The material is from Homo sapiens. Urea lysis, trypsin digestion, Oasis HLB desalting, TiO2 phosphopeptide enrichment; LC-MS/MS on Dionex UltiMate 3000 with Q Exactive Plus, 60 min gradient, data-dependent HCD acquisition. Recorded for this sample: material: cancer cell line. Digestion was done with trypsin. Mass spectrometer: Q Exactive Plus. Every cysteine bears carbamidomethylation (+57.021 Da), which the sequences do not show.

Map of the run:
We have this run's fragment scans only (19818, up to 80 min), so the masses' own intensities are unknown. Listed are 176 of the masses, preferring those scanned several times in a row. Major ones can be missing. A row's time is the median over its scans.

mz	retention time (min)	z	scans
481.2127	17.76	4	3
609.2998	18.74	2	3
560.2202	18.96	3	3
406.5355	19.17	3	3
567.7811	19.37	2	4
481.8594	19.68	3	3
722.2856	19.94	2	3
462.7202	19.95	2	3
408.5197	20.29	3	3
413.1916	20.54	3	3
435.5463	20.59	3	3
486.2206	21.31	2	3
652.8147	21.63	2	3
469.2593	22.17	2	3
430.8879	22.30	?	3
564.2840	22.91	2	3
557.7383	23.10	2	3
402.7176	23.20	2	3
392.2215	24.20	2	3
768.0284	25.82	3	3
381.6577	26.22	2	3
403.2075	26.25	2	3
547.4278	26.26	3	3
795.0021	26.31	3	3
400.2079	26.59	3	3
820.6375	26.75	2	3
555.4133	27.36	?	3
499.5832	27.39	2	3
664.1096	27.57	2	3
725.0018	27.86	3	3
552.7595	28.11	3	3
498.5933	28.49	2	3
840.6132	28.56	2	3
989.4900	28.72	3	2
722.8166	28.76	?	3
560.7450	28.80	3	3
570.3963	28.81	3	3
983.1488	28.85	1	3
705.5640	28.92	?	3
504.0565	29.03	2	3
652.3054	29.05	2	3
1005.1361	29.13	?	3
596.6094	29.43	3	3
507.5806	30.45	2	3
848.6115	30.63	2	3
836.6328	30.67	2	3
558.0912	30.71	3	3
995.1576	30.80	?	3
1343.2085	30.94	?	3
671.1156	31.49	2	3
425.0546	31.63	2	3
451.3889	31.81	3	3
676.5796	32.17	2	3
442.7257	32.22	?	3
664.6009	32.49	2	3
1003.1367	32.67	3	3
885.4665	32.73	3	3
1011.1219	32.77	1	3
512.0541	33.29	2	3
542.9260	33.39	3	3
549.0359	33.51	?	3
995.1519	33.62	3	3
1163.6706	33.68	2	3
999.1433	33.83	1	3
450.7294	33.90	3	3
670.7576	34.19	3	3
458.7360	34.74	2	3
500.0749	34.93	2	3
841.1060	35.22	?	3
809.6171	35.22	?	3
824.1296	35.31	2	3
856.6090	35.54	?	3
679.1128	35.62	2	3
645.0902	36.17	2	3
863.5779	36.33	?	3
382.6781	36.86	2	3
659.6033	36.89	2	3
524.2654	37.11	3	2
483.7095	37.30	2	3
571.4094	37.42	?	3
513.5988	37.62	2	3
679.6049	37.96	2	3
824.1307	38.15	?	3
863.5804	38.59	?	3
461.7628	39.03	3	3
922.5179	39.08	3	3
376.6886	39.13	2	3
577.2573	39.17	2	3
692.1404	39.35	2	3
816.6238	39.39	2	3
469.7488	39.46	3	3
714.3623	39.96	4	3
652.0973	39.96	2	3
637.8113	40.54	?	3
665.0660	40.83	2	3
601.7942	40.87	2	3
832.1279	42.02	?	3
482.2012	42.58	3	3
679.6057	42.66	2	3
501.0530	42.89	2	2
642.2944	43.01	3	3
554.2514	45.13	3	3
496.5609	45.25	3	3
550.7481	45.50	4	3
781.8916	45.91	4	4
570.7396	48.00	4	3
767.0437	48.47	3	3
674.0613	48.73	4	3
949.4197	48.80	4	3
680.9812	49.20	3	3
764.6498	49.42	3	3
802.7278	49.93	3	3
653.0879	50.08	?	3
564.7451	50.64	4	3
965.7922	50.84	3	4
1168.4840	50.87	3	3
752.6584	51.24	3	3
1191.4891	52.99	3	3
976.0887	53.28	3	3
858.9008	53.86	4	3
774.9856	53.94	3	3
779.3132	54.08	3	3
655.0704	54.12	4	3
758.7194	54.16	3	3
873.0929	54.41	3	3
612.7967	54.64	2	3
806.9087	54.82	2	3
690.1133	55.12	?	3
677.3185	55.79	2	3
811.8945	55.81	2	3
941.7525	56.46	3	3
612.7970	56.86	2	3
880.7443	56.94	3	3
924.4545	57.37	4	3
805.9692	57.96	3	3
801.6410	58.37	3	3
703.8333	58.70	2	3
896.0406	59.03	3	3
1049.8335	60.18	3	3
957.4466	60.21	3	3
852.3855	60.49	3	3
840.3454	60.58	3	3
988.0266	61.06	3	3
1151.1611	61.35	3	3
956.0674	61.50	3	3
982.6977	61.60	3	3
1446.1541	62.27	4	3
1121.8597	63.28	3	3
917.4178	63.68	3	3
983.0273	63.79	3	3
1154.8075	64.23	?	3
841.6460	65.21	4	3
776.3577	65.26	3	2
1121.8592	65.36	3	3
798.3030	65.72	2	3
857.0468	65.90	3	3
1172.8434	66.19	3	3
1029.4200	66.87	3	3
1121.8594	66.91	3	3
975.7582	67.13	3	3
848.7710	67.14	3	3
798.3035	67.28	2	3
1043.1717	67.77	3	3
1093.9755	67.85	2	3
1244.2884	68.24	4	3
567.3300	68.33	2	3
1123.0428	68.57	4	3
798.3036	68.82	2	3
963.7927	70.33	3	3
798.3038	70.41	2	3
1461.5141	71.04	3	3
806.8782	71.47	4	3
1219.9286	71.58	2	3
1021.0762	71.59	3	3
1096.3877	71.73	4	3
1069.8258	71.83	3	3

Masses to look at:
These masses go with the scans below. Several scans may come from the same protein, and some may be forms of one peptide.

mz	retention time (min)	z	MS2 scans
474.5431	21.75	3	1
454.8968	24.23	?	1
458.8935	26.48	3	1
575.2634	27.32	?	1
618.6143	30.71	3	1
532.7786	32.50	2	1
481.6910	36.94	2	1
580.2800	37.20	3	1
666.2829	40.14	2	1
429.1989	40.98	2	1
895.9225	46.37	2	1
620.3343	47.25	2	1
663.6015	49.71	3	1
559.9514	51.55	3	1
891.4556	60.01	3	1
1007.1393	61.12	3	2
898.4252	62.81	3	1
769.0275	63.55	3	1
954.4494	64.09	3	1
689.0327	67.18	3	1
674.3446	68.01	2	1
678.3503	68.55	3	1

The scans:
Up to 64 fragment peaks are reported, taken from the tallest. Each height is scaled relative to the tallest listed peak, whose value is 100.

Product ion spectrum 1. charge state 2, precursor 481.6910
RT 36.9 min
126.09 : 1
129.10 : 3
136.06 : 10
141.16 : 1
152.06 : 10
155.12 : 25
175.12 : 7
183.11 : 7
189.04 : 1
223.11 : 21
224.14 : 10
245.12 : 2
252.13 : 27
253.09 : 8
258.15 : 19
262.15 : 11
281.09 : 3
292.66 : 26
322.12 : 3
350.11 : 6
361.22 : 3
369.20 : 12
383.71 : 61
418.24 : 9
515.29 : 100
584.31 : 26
Possible identities:
1. S[+79.9663]LS[+79.9663]PGVSR, probability 99%
Source protein: Apoptotic chromatin condensation inducer in the nucleus (ACIN1, Q9UKV3)
Assignments:
- 175.12: y1
- 183.11: b2-H3PO4
- 245.12: y2-NH3
- 253.09: a2
- 258.15: y5^2
- 262.15: y2
- 281.09: b2
- 292.66: y6-H3PO4^2
- 350.11: b3-H3PO4
- 361.22: y3
- 418.24: y4
- 515.29: y5
- 584.31: y6-H3PO4

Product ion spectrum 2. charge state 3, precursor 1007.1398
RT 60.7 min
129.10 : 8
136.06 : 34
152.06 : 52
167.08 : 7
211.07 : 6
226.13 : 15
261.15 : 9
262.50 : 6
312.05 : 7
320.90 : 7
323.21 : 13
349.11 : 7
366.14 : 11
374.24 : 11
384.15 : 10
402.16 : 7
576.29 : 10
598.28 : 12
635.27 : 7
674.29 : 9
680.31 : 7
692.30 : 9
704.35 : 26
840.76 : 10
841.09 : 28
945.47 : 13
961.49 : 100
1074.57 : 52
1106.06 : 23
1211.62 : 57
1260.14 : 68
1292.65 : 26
Possible identities:
1. TGSSS[+79.9663]PPGGPPKPGSQLDSMLGSLQSDLNK, probability 60%
2. TGSS[+79.9663]SPPGGPPKPGSQLDSMLGSLQSDLNK, probability 15%
3. TGS[+79.9663]SSPPGGPPKPGSQLDSMLGSLQSDLNK, probability 10%
4. T[+79.9663]GSSSPPGGPPKPGSQLDSMLGSLQSDLNK, probability 5%
The peaks do not settle the modification site.
Source protein: Paxillin (PXN, P49023)
Assignments under the best match:
- 129.10: y1-H2O
- 261.15: y2
- 323.21: internal-PPK
- 374.24: y3
- 402.16: b5-H3PO4
- 576.29: y5
- 598.28: internal-PGSQLD
- 704.35: y6
- 945.47: y18^2
- 961.49: y9
- 1074.57: y10
- 1292.65: y12

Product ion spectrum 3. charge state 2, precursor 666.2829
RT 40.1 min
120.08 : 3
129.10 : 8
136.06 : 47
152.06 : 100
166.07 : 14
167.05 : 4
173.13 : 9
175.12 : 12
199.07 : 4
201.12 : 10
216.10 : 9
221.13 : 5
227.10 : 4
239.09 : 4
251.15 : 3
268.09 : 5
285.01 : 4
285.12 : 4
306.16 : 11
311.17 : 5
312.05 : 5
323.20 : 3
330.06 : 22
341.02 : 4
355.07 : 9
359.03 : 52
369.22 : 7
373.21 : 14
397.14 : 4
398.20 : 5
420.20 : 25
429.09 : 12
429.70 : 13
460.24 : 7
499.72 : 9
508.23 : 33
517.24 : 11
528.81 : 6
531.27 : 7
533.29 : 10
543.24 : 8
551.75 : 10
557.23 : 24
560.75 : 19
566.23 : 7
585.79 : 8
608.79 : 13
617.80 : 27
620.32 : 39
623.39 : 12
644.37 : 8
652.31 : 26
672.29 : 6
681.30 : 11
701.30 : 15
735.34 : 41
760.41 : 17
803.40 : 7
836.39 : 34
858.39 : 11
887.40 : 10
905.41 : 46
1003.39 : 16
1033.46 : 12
Possible identities:
1. LSQS[+79.9663]TDSLNMR, probability 90%
Source protein: Rho guanine nucleotide exchange factor 2 (ARHGEF2, Q92974)
Assignments:
- 173.13: a2
- 175.12: y1
- 201.12: b2
- 306.16: y2
- 311.17: b3-H2O
- 398.20: b4-H3PO4
- 420.20: y3
- 517.24: y9-H3PO4^2
- 533.29: y4
- 557.23: y9-H2O^2
- 560.75: y10-H3PO4^2
- 566.23: y9^2
- 620.32: y5
- 701.30: b7-H3PO4
- 735.34: y6
- 836.39: y7
- 905.41: y8-H3PO4
- 1003.39: y8
- 1033.46: y9-H3PO4

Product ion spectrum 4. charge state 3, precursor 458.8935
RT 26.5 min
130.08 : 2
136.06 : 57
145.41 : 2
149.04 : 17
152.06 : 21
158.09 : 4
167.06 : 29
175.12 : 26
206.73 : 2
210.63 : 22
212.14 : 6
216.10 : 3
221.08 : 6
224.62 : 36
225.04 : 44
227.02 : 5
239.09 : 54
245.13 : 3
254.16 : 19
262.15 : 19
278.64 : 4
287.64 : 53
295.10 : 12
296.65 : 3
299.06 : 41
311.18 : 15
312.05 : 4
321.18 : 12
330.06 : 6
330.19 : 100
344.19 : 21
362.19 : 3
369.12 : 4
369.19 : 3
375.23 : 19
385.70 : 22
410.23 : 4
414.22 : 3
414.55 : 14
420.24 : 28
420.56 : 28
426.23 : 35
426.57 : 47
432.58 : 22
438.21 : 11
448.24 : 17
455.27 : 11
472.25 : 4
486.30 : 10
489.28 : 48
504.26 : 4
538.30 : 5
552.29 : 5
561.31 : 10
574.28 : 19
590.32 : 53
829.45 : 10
Possible identities:
1. RPGHGS[+79.9663]LTNISR, probability 99%
Source protein: SLIT-ROBO Rho GTPase-activating protein 1 (SRGAP1, Q7Z6B7)
Assignments:
- 158.09: y1-NH3
- 175.12: y1
- 224.62: b4^2
- 245.13: y2-NH3
- 254.16: b2
- 262.15: y2
- 287.64: b6-H3PO4^2
- 311.18: b3
- 344.19: b7-H3PO4^2
- 375.23: y3
- 426.23: p-H3PO4^3
- 448.24: b4
- 472.25: y4-NH3
- 489.28: y4
- 574.28: b6-H3PO4
- 590.32: y5
- 829.45: y8-H3PO4

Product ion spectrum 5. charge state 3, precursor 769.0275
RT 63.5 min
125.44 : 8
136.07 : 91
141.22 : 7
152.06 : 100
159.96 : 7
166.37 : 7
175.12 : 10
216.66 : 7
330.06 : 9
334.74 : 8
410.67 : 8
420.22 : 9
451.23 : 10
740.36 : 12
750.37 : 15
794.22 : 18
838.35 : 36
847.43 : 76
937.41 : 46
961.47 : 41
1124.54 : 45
Possible identities:
1. SRENLS[+79.9663]AVMLYNPGLEFER, probability 50%
2. S[+79.9663]RENLSAVMLYNPGLEFER, probability 40%
The peaks do not settle the modification site.
Source protein: Kinesin-like protein KIF16B (KIF16B, Q96L93)
Assignments under the best match:
- 175.12: y1
- 410.67: b7-H2O^2
- 420.22: b8-H3PO4^2
- 451.23: y3
- 740.36: b7-H3PO4
- 750.37: y6
- 838.35: b7
- 847.43: y7
- 937.41: b8
- 961.47: y8
- 1124.54: y9

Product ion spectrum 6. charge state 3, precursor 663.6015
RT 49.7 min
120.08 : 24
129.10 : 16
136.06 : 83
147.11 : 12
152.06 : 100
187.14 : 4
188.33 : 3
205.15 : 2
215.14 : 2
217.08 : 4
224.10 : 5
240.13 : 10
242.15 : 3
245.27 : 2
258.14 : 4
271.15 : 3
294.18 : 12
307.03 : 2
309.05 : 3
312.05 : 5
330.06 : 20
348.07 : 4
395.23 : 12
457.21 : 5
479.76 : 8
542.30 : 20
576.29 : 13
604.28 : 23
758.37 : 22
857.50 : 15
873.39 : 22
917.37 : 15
Possible identities:
1. GGREGFES[+79.9663]DTDSEFTFK, probability 95%
Source protein: LIM domain only protein 7 (LMO7, Q8WWI1)
Assignments:
- 120.08: Imm-F
- 129.10: y1-H2O
- 147.11: y1
- 271.15: b3
- 294.18: y2
- 395.23: y3
- 457.21: b5
- 542.30: y4
- 576.29: a6
- 604.28: b6
- 758.37: y6
- 873.39: y7
- 917.37: b9-H3PO4

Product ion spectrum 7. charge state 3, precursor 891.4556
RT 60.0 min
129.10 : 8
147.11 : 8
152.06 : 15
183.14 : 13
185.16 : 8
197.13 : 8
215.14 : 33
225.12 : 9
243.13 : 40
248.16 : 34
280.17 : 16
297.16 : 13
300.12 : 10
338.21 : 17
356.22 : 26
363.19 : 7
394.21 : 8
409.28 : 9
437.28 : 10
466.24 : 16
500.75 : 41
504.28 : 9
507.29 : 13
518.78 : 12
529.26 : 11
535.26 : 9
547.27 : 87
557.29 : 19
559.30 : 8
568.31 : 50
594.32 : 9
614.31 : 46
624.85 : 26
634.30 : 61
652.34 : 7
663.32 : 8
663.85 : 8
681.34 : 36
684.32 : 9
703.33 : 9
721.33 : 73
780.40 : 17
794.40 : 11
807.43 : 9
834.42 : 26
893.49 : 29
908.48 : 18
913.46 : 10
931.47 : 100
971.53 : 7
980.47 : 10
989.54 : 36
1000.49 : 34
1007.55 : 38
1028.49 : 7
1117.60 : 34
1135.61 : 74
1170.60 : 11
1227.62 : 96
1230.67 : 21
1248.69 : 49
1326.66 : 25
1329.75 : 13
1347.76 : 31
Possible identities:
1. ELLVSQHTVQLVGGLS[+79.9663]PLSSPSDTK, probability 99%
Source protein: Apoptotic chromatin condensation inducer in the nucleus (ACIN1, Q9UKV3)
Assignments:
- 129.10: y1-H2O
- 147.11: y1
- 215.14: a2
- 225.12: b2-H2O
- 243.13: b2
- 248.16: y2
- 300.12: internal-PSD
- 338.21: b3-H2O
- 356.22: b3
- 363.19: y3
- 437.28: b4-H2O
- 466.24: y9^2
- 500.75: y10-H3PO4^2
- 504.28: b9^2
- 529.26: y5-H2O
- 547.27: y5
- 557.29: y11-H3PO4^2
- 559.30: b10-H2O^2
- 568.31: b10^2
- 614.31: y13-H3PO4^2
- 624.85: b11^2
- 634.30: y6
- 663.85: y14-H3PO4^2
- 703.33: y7-H2O
- 721.33: y7
- 807.43: b7
- 834.42: y8
- 908.48: b8
- 913.46: y9-H2O
- 931.47: y9
- 989.54: b9-H2O
- 1000.49: y10-H3PO4
- 1007.55: b9
- 1117.60: b10-H2O
- 1135.61: b10
- 1170.60: y12-H3PO4
- 1227.62: y13-H3PO4
- 1230.67: b11-H2O
- 1248.69: b11
- 1329.75: b12-H2O
- 1347.76: b12

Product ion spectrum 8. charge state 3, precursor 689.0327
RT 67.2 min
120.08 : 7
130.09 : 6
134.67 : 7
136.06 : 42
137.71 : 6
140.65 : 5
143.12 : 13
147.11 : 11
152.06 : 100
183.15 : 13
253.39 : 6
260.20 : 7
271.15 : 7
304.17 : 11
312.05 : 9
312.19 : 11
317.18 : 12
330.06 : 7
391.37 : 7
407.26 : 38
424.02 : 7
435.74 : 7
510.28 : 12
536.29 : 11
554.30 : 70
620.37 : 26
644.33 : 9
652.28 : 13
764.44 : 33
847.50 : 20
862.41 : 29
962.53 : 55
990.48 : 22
Possible identities:
1. NRLST[+79.9663]PIAGLDNINVFLK, probability 55%
2. NRLS[+79.9663]TPIAGLDNINVFLK, probability 40%
The peaks do not settle the modification site.
Source protein: LIM domain only protein 7 (LMO7, Q8WWI1)
Assignments under the best match:
- 120.08: Imm-F
- 130.09: y1-NH3
- 147.11: y1
- 260.20: y2
- 271.15: b2
- 407.26: y3
- 554.30: b5-H3PO4
- 620.37: y5
- 652.28: b5
- 764.44: b7-H3PO4
- 847.50: y7
- 862.41: b7
- 962.53: y8
- 990.48: b9

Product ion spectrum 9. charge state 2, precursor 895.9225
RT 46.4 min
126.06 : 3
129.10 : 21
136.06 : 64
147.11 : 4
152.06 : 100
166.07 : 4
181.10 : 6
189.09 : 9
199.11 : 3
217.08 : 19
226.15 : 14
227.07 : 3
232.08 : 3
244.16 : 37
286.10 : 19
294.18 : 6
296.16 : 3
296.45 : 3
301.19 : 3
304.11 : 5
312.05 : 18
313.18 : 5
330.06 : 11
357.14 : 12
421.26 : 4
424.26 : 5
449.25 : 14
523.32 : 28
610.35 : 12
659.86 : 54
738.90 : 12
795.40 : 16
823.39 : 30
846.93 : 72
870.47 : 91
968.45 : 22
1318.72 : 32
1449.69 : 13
Possible identities:
1. SESAPTLHPYSPLS[+79.9663]PK, probability 98%
Source protein: RelA-associated inhibitor (PPP1R13L, Q8WUF5)
Assignments:
- 129.10: y1-H2O
- 147.11: y1
- 181.10: internal-PT-H2O
- 189.09: a2
- 199.11: internal-PT
- 217.08: b2
- 226.15: y2-H2O
- 244.16: y2
- 286.10: b3-H2O
- 304.11: b3
- 313.18: y3-H3PO4
- 357.14: b4-H2O
- 449.25: internal-PTLH
- 523.32: y5-H3PO4
- 610.35: y6-H3PO4
- 659.86: y12-H3PO4^2
- 738.90: y14-H3PO4^2
- 795.40: a8
- 823.39: b8
- 846.93: p-H3PO4^2
- 870.47: y8-H3PO4
- 968.45: y8
- 1318.72: y12-H3PO4
- 1449.69: b14-H3PO4

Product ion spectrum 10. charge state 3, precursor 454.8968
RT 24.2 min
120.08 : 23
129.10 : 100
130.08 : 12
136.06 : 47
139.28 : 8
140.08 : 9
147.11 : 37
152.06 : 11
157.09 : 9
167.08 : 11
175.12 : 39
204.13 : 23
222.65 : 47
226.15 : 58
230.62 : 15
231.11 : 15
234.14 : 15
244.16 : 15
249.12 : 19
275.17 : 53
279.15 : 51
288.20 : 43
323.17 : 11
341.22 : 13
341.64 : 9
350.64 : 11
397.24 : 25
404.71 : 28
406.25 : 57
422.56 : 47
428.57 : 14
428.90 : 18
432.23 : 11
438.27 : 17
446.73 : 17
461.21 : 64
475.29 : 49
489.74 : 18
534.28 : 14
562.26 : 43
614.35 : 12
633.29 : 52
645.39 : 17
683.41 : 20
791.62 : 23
Possible identities:
1. KPS[+79.9663]HTSAVSIAGK, probability 45%
2. KPSHTS[+79.9663]AVSIAGK, probability 35%
3. KPSHT[+79.9663]SAVSIAGK, probability 20%
The peaks do not settle the modification site.
Source protein: Echinoderm microtubule-associated protein-like 4 (EML4, Q9HC35)
Assignments under the best match:
- 129.10: y1-H2O
- 147.11: y1
- 204.13: y2
- 226.15: b2
- 275.17: y3
- 350.64: b6-H2O^2
- 432.23: b4-H3PO4
- 475.29: y5
- 645.39: y7

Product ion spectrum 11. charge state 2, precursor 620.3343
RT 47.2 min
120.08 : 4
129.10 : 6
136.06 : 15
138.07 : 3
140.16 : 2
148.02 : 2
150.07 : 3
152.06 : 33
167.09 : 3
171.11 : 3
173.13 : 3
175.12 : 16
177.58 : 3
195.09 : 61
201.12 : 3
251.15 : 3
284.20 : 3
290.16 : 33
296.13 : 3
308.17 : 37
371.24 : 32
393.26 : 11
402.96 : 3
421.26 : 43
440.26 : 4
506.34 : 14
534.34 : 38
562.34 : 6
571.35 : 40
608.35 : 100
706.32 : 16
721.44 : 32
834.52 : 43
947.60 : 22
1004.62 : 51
Possible identities:
1. HGLLLPAS[+79.9663]PVR, probability 99%
Source protein: PPP2R1A-PPP2R2A-interacting phosphatase regulator 1 (PABIR1, Q96E09)
Assignments:
- 167.09: a2
- 171.11: internal-GL
- 175.12: y1
- 195.09: b2
- 284.20: internal-GLL
- 290.16: b3-H2O
- 308.17: b3
- 371.24: y3
- 393.26: a4
- 421.26: b4
- 440.26: y4-H3PO4
- 506.34: a5
- 534.34: b5
- 571.35: p-H3PO4^2
- 608.35: y6-H3PO4
- 706.32: y6
- 721.44: y7-H3PO4
- 834.52: y8-H3PO4
- 947.60: y9-H3PO4
- 1004.62: y10-H3PO4

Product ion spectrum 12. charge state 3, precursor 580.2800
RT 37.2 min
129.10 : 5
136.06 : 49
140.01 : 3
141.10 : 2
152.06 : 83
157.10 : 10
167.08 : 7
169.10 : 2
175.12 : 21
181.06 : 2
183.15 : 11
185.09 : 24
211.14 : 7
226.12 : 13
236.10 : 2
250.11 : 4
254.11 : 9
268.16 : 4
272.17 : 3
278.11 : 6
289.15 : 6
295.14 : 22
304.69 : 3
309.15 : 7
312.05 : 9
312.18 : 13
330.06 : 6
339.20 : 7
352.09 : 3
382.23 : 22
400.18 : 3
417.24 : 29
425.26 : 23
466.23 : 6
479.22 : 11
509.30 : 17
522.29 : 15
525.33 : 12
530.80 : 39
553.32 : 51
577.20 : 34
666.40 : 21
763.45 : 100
Possible identities:
1. SPS[+79.9663]PQPSSQPLQIHR, probability 55%
2. S[+79.9663]PSPQPSSQPLQIHR, probability 45%
The peaks do not settle the modification site.
Source protein: Echinoderm microtubule-associated protein-like 4 (EML4, Q9HC35)
Assignments under the best match:
- 157.10: a2
- 167.08: b2-H2O
- 175.12: y1
- 183.15: internal-PL-CO
- 185.09: b2
- 211.14: internal-PL
- 226.12: internal-PQ
- 254.11: b3-H3PO4
- 312.18: y2
- 339.20: internal-QPL
- 352.09: b3
- 382.23: y6^2
- 400.18: internal-QPSS
- 425.26: y3
- 479.22: b5-H3PO4
- 553.32: y4
- 577.20: b5
- 666.40: y5
- 763.45: y6

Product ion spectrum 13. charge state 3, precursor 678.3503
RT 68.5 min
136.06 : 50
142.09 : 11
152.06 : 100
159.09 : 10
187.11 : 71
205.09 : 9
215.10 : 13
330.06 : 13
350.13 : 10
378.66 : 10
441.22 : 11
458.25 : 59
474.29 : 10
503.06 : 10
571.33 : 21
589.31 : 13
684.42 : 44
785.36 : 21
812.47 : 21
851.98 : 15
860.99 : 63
Possible identities:
1. DVFARPAS[+79.9663]PSLQLLPWR, probability 80%
2. DVFARPASPS[+79.9663]LQLLPWR, probability 5%
The peaks do not settle the modification site.
Source protein: RelA-associated inhibitor (PPP1R13L, Q8WUF5)
Assignments under the best match:
- 159.09: Imm-W
- 187.11: a2
- 215.10: b2
- 441.22: y3-NH3
- 458.25: y3
- 571.33: y4
- 589.31: b5
- 684.42: y5
- 812.47: y6
- 860.99: y15-H3PO4^2

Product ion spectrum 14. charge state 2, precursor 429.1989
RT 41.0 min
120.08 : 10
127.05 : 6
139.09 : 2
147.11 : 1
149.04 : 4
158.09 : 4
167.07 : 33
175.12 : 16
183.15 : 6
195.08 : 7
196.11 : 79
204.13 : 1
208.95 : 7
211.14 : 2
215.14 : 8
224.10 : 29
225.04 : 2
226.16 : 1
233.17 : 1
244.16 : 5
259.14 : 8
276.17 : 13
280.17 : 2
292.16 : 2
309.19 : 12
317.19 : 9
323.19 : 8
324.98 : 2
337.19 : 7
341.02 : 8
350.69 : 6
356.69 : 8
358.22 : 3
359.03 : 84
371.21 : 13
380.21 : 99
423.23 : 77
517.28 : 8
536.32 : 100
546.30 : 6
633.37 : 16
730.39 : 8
Possible identities:
1. GS[+79.9663]PLFTR, probability 99%
Source protein: RelA-associated inhibitor (PPP1R13L, Q8WUF5)
Assignments:
- 120.08: Imm-F
- 127.05: b2-H3PO4
- 158.09: y1-NH3
- 175.12: y1
- 183.15: internal-PL-CO
- 211.14: internal-PL
- 224.10: b3-H3PO4
- 259.14: y2-NH3
- 276.17: y2
- 317.19: y5^2
- 337.19: b4-H3PO4
- 380.21: p-H3PO4^2
- 423.23: y3
- 536.32: y4
- 633.37: y5

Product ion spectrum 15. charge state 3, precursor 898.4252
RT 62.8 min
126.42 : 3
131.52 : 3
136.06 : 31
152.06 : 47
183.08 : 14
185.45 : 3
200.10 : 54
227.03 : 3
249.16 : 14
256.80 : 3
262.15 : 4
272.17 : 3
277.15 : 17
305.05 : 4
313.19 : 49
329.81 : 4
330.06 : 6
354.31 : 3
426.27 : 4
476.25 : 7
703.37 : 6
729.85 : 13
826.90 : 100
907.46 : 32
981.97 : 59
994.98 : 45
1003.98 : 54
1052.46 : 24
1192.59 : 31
Possible identities:
1. AQLYLPSTS[+79.9663]PPHEGLDGFAQELSR, probability 60%
2. AQLYLPS[+79.9663]TSPPHEGLDGFAQELSR, probability 20%
3. AQLYLPST[+79.9663]SPPHEGLDGFAQELSR, probability 10%
The peaks do not settle the modification site.
Source protein: Centrobin (CNTROB, Q8N137)
Assignments under the best match:
- 183.08: b2-NH3
- 200.10: b2
- 249.16: internal-LY-CO
- 262.15: y2
- 277.15: internal-LY
- 313.19: b3
- 476.25: b4
- 703.37: y6
- 729.85: y13^2
- 826.90: y15^2
- 907.46: y8
- 1003.98: y19-H3PO4^2
- 1192.59: y11

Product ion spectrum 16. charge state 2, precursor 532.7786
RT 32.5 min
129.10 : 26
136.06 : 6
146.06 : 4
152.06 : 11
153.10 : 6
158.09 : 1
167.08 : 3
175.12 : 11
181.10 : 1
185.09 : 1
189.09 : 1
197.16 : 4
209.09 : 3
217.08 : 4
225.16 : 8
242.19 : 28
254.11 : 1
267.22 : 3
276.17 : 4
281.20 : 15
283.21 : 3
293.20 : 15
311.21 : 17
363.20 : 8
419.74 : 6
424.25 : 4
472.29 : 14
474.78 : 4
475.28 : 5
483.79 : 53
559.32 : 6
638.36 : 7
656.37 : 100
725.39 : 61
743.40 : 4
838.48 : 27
Possible identities:
1. KLS[+79.9663]PSPSLR, probability 99%
Source protein: Zinc finger CCCH domain-containing protein 13 (ZC3H13, Q5T200)
Assignments:
- 158.09: y1-NH3
- 167.08: internal-PS-H2O
- 175.12: y1
- 185.09: internal-PS
- 225.16: b2-NH3
- 242.19: b2
- 311.21: b3-H3PO4
- 363.20: y7-H3PO4^2
- 419.74: y8-H3PO4^2
- 472.29: y4
- 483.79: p-H3PO4^2
- 559.32: y5
- 638.36: y6-H2O
- 656.37: y6
- 725.39: y7-H3PO4
- 838.48: y8-H3PO4

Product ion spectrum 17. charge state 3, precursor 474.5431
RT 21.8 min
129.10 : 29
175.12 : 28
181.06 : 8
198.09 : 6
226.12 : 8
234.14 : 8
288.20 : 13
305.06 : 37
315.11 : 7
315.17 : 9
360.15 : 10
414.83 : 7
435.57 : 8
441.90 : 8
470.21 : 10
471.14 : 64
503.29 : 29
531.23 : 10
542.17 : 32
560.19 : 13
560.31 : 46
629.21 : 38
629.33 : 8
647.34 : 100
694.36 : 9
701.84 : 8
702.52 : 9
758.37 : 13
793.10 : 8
Possible identities:
1. HS[+79.9663]PSASQSGSQLR, probability 98%
Source protein: LIM domain only protein 7 (LMO7, Q8WWI1)
Assignments:
- 175.12: y1
- 288.20: y2
- 305.06: b2
- 315.11: b6-H2O^2
- 315.17: y6-H2O^2
- 360.15: internal-SQSG
- 471.14: b4-H2O
- 503.29: y4
- 542.17: b5-H2O
- 560.19: b5
- 560.31: y5
- 629.21: b6-H2O
- 629.33: y6-H2O
- 647.34: y6
- 758.37: y7-NH3

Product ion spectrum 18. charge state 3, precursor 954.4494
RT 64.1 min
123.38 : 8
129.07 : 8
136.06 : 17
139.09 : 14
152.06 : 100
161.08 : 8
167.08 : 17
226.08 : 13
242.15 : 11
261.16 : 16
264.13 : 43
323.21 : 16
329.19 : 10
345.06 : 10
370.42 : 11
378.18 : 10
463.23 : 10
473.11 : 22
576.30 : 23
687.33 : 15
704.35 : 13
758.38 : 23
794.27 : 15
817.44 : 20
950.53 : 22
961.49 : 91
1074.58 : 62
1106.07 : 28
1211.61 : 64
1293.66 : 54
Possible identities:
1. SSS[+79.9663]PPGGPPKPGSQLDSMLGSLQSDLNK, probability 25%
2. SSSPPGGPPKPGS[+79.9663]QLDSMLGSLQSDLNK, probability 10%
3. SSSPPGGPPKPGSQLDS[+79.9663]MLGSLQSDLNK, probability 10%
4. SS[+79.9663]SPPGGPPKPGSQLDSMLGSLQSDLNK, probability 5%
The peaks do not settle the modification site.
Source protein: Paxillin (PXN, P49023), if the peptide is right
Assignments under the best match:
- 261.16: y2
- 323.21: internal-PPK
- 576.30: y5
- 687.33: y6-NH3
- 704.35: y6
- 817.44: y7
- 961.49: y9
- 1074.58: y10

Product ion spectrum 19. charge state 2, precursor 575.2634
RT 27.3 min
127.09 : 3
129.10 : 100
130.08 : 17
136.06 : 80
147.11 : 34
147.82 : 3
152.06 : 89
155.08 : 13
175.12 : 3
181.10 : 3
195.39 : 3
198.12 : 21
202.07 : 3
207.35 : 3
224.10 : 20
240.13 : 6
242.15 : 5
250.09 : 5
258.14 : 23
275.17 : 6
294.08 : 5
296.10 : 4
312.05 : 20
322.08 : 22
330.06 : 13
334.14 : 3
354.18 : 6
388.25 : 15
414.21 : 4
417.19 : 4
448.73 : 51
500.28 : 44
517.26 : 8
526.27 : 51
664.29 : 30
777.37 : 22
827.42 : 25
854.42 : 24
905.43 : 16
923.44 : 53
Possible identities:
1. KS[+79.9663]YTSDLQK, probability 99%
Source protein: LIM domain only protein 7 (LMO7, Q8WWI1)
Assignments:
- 129.10: y1-H2O
- 130.08: y1-NH3
- 147.11: y1
- 198.12: b2-H3PO4
- 258.14: y2-NH3
- 275.17: y2
- 296.10: b2
- 388.25: y3
- 526.27: p-H3PO4^2
- 664.29: b6-H3PO4
- 777.37: b7-H3PO4
- 854.42: y7
- 905.43: b8-H3PO4
- 923.44: y8-H3PO4

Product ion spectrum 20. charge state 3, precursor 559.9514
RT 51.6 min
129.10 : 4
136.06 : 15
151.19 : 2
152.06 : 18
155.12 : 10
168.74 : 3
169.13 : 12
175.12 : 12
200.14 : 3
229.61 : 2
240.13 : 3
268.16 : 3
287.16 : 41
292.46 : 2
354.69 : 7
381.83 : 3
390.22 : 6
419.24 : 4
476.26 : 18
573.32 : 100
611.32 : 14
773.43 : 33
Possible identities:
1. AS[+79.9663]VNKEPVSLPGIMR, probability 99%
Source protein: LIM domain only protein 7 (LMO7, Q8WWI1)
Assignments:
- 175.12: y1
- 240.13: b3-H3PO4
- 268.16: internal-LPG
- 287.16: y5^2
- 354.69: b7-H3PO4^2
- 419.24: y3
- 476.26: y4
- 573.32: y5
- 611.32: b6-H3PO4
- 773.43: y7

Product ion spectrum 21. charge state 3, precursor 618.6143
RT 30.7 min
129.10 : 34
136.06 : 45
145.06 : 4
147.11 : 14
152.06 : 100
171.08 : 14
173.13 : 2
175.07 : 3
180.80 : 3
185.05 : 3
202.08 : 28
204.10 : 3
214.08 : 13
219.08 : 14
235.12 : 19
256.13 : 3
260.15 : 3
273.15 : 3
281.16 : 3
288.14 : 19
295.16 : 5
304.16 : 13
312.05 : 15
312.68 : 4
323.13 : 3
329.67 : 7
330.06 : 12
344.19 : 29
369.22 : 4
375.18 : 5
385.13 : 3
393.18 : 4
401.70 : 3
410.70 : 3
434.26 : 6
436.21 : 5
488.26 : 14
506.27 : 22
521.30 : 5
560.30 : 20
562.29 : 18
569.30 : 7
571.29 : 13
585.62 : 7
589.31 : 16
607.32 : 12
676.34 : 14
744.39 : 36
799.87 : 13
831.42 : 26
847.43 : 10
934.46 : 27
Possible identities:
1. HPASLTSSGSSGS[+79.9663]PSSSIK, probability 95%
Source protein: Protein TANC1 (TANC1, Q9C0D5)
Assignments:
- 129.10: y1-H2O
- 147.11: y1
- 235.12: b2
- 256.13: internal-PAS
- 288.14: b3-H2O
- 295.16: b6-H2O^2
- 304.16: b6^2
- 344.19: y7-H3PO4^2
- 375.18: b4-H2O
- 393.18: b4
- 410.70: b9-H2O^2
- 434.26: y4
- 488.26: b5-H2O
- 506.27: b5
- 521.30: y5
- 589.31: b6-H2O
- 607.32: b6
- 676.34: b7-H2O
- 744.39: y8-H3PO4
- 831.42: y9-H3PO4

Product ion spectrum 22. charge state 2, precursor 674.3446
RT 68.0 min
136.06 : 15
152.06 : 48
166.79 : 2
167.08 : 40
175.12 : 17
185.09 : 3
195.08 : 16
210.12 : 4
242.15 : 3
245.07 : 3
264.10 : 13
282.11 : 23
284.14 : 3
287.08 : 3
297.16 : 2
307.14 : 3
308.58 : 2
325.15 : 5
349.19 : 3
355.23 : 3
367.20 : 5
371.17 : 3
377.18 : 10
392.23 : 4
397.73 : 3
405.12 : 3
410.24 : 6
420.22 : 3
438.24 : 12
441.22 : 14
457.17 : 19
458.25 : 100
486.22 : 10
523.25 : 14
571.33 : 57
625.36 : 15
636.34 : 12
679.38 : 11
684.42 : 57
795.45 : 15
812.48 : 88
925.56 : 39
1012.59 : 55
Possible identities:
1. AS[+79.9663]PSLQLLPWR, probability 99%
Source protein: RelA-associated inhibitor (PPP1R13L, Q8WUF5)
Assignments:
- 167.08: internal-PS-H2O
- 175.12: y1
- 185.09: internal-PS
- 242.15: internal-LQ
- 284.14: internal-PW
- 325.15: b4-H3PO4
- 355.23: internal-LQL
- 405.12: b4-H2O
- 438.24: b5-H3PO4
- 441.22: y3-NH3
- 458.25: y3
- 571.33: y4
- 625.36: p-H3PO4^2
- 679.38: b7-H3PO4
- 684.42: y5
- 795.45: y6-NH3
- 812.48: y6
- 925.56: y7
- 1012.59: y8

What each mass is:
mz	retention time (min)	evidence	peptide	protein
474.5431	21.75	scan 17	HS[+79.9663]PSASQSGSQLR	LMO7
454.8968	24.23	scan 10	KPS[+79.9663]HTSAVSIAGK (site uncertain)	EML4
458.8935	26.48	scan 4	RPGHGS[+79.9663]LTNISR	SRGAP1
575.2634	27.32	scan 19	KS[+79.9663]YTSDLQK	LMO7
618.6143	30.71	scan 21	HPASLTSSGSSGS[+79.9663]PSSSIK	TANC1
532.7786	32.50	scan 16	KLS[+79.9663]PSPSLR	ZC3H13
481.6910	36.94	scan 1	S[+79.9663]LS[+79.9663]PGVSR	ACIN1
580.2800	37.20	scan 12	SPS[+79.9663]PQPSSQPLQIHR (site uncertain)	EML4
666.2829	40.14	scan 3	LSQS[+79.9663]TDSLNMR	ARHGEF2
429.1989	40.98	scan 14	GS[+79.9663]PLFTR	PPP1R13L
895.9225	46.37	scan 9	SESAPTLHPYSPLS[+79.9663]PK	PPP1R13L
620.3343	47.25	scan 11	HGLLLPAS[+79.9663]PVR	PABIR1
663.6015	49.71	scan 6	GGREGFES[+79.9663]DTDSEFTFK	LMO7
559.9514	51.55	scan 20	AS[+79.9663]VNKEPVSLPGIMR	LMO7
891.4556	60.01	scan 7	ELLVSQHTVQLVGGLS[+79.9663]PLSSPSDTK	ACIN1
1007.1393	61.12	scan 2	TGSSS[+79.9663]PPGGPPKPGSQLDSMLGSLQSDLNK (site uncertain)	PXN
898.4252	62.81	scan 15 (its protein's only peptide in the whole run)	AQLYLPSTS[+79.9663]PPHEGLDGFAQELSR (site uncertain)	CNTROB (rests on one peptide)
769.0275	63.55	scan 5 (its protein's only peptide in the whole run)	SRENLS[+79.9663]AVMLYNPGLEFER (site uncertain)	KIF16B (rests on one peptide)
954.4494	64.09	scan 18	SSS[+79.9663]PPGGPPKPGSQLDSMLGSLQSDLNK (only a guess)	PXN, if the peptide is right
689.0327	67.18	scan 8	NRLST[+79.9663]PIAGLDNINVFLK (site uncertain)	LMO7
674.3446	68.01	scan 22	AS[+79.9663]PSLQLLPWR	PPP1R13L
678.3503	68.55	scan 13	DVFARPAS[+79.9663]PSLQLLPWR (site uncertain)	PPP1R13L

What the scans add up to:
- Scans 1 and 7: 2 peptides of Apoptotic chromatin condensation inducer in the nucleus (ACIN1, Q9UKV3). These scans cover residues 463-487 and 655-662 of its 1341 residues.
- Scans 6, 8, 17, 19 and 20: 5 peptides of LIM domain only protein 7 (LMO7, Q8WWI1). These scans cover residues 113-130, 269-285, 750-758, 1492-1506 and 1592-1604 of its 1683 residues.
- Scans 9, 13, 14 and 22: 4 peptides of RelA-associated inhibitor (PPP1R13L, Q8WUF5). These scans cover residues 100-115, 273-289 and 394-400 of its 828 residues.
- Scans 10 and 12: 2 peptides of Echinoderm microtubule-associated protein-like 4 (EML4, Q9HC35). These scans cover residues 92-104 and 144-158 of its 981 residues.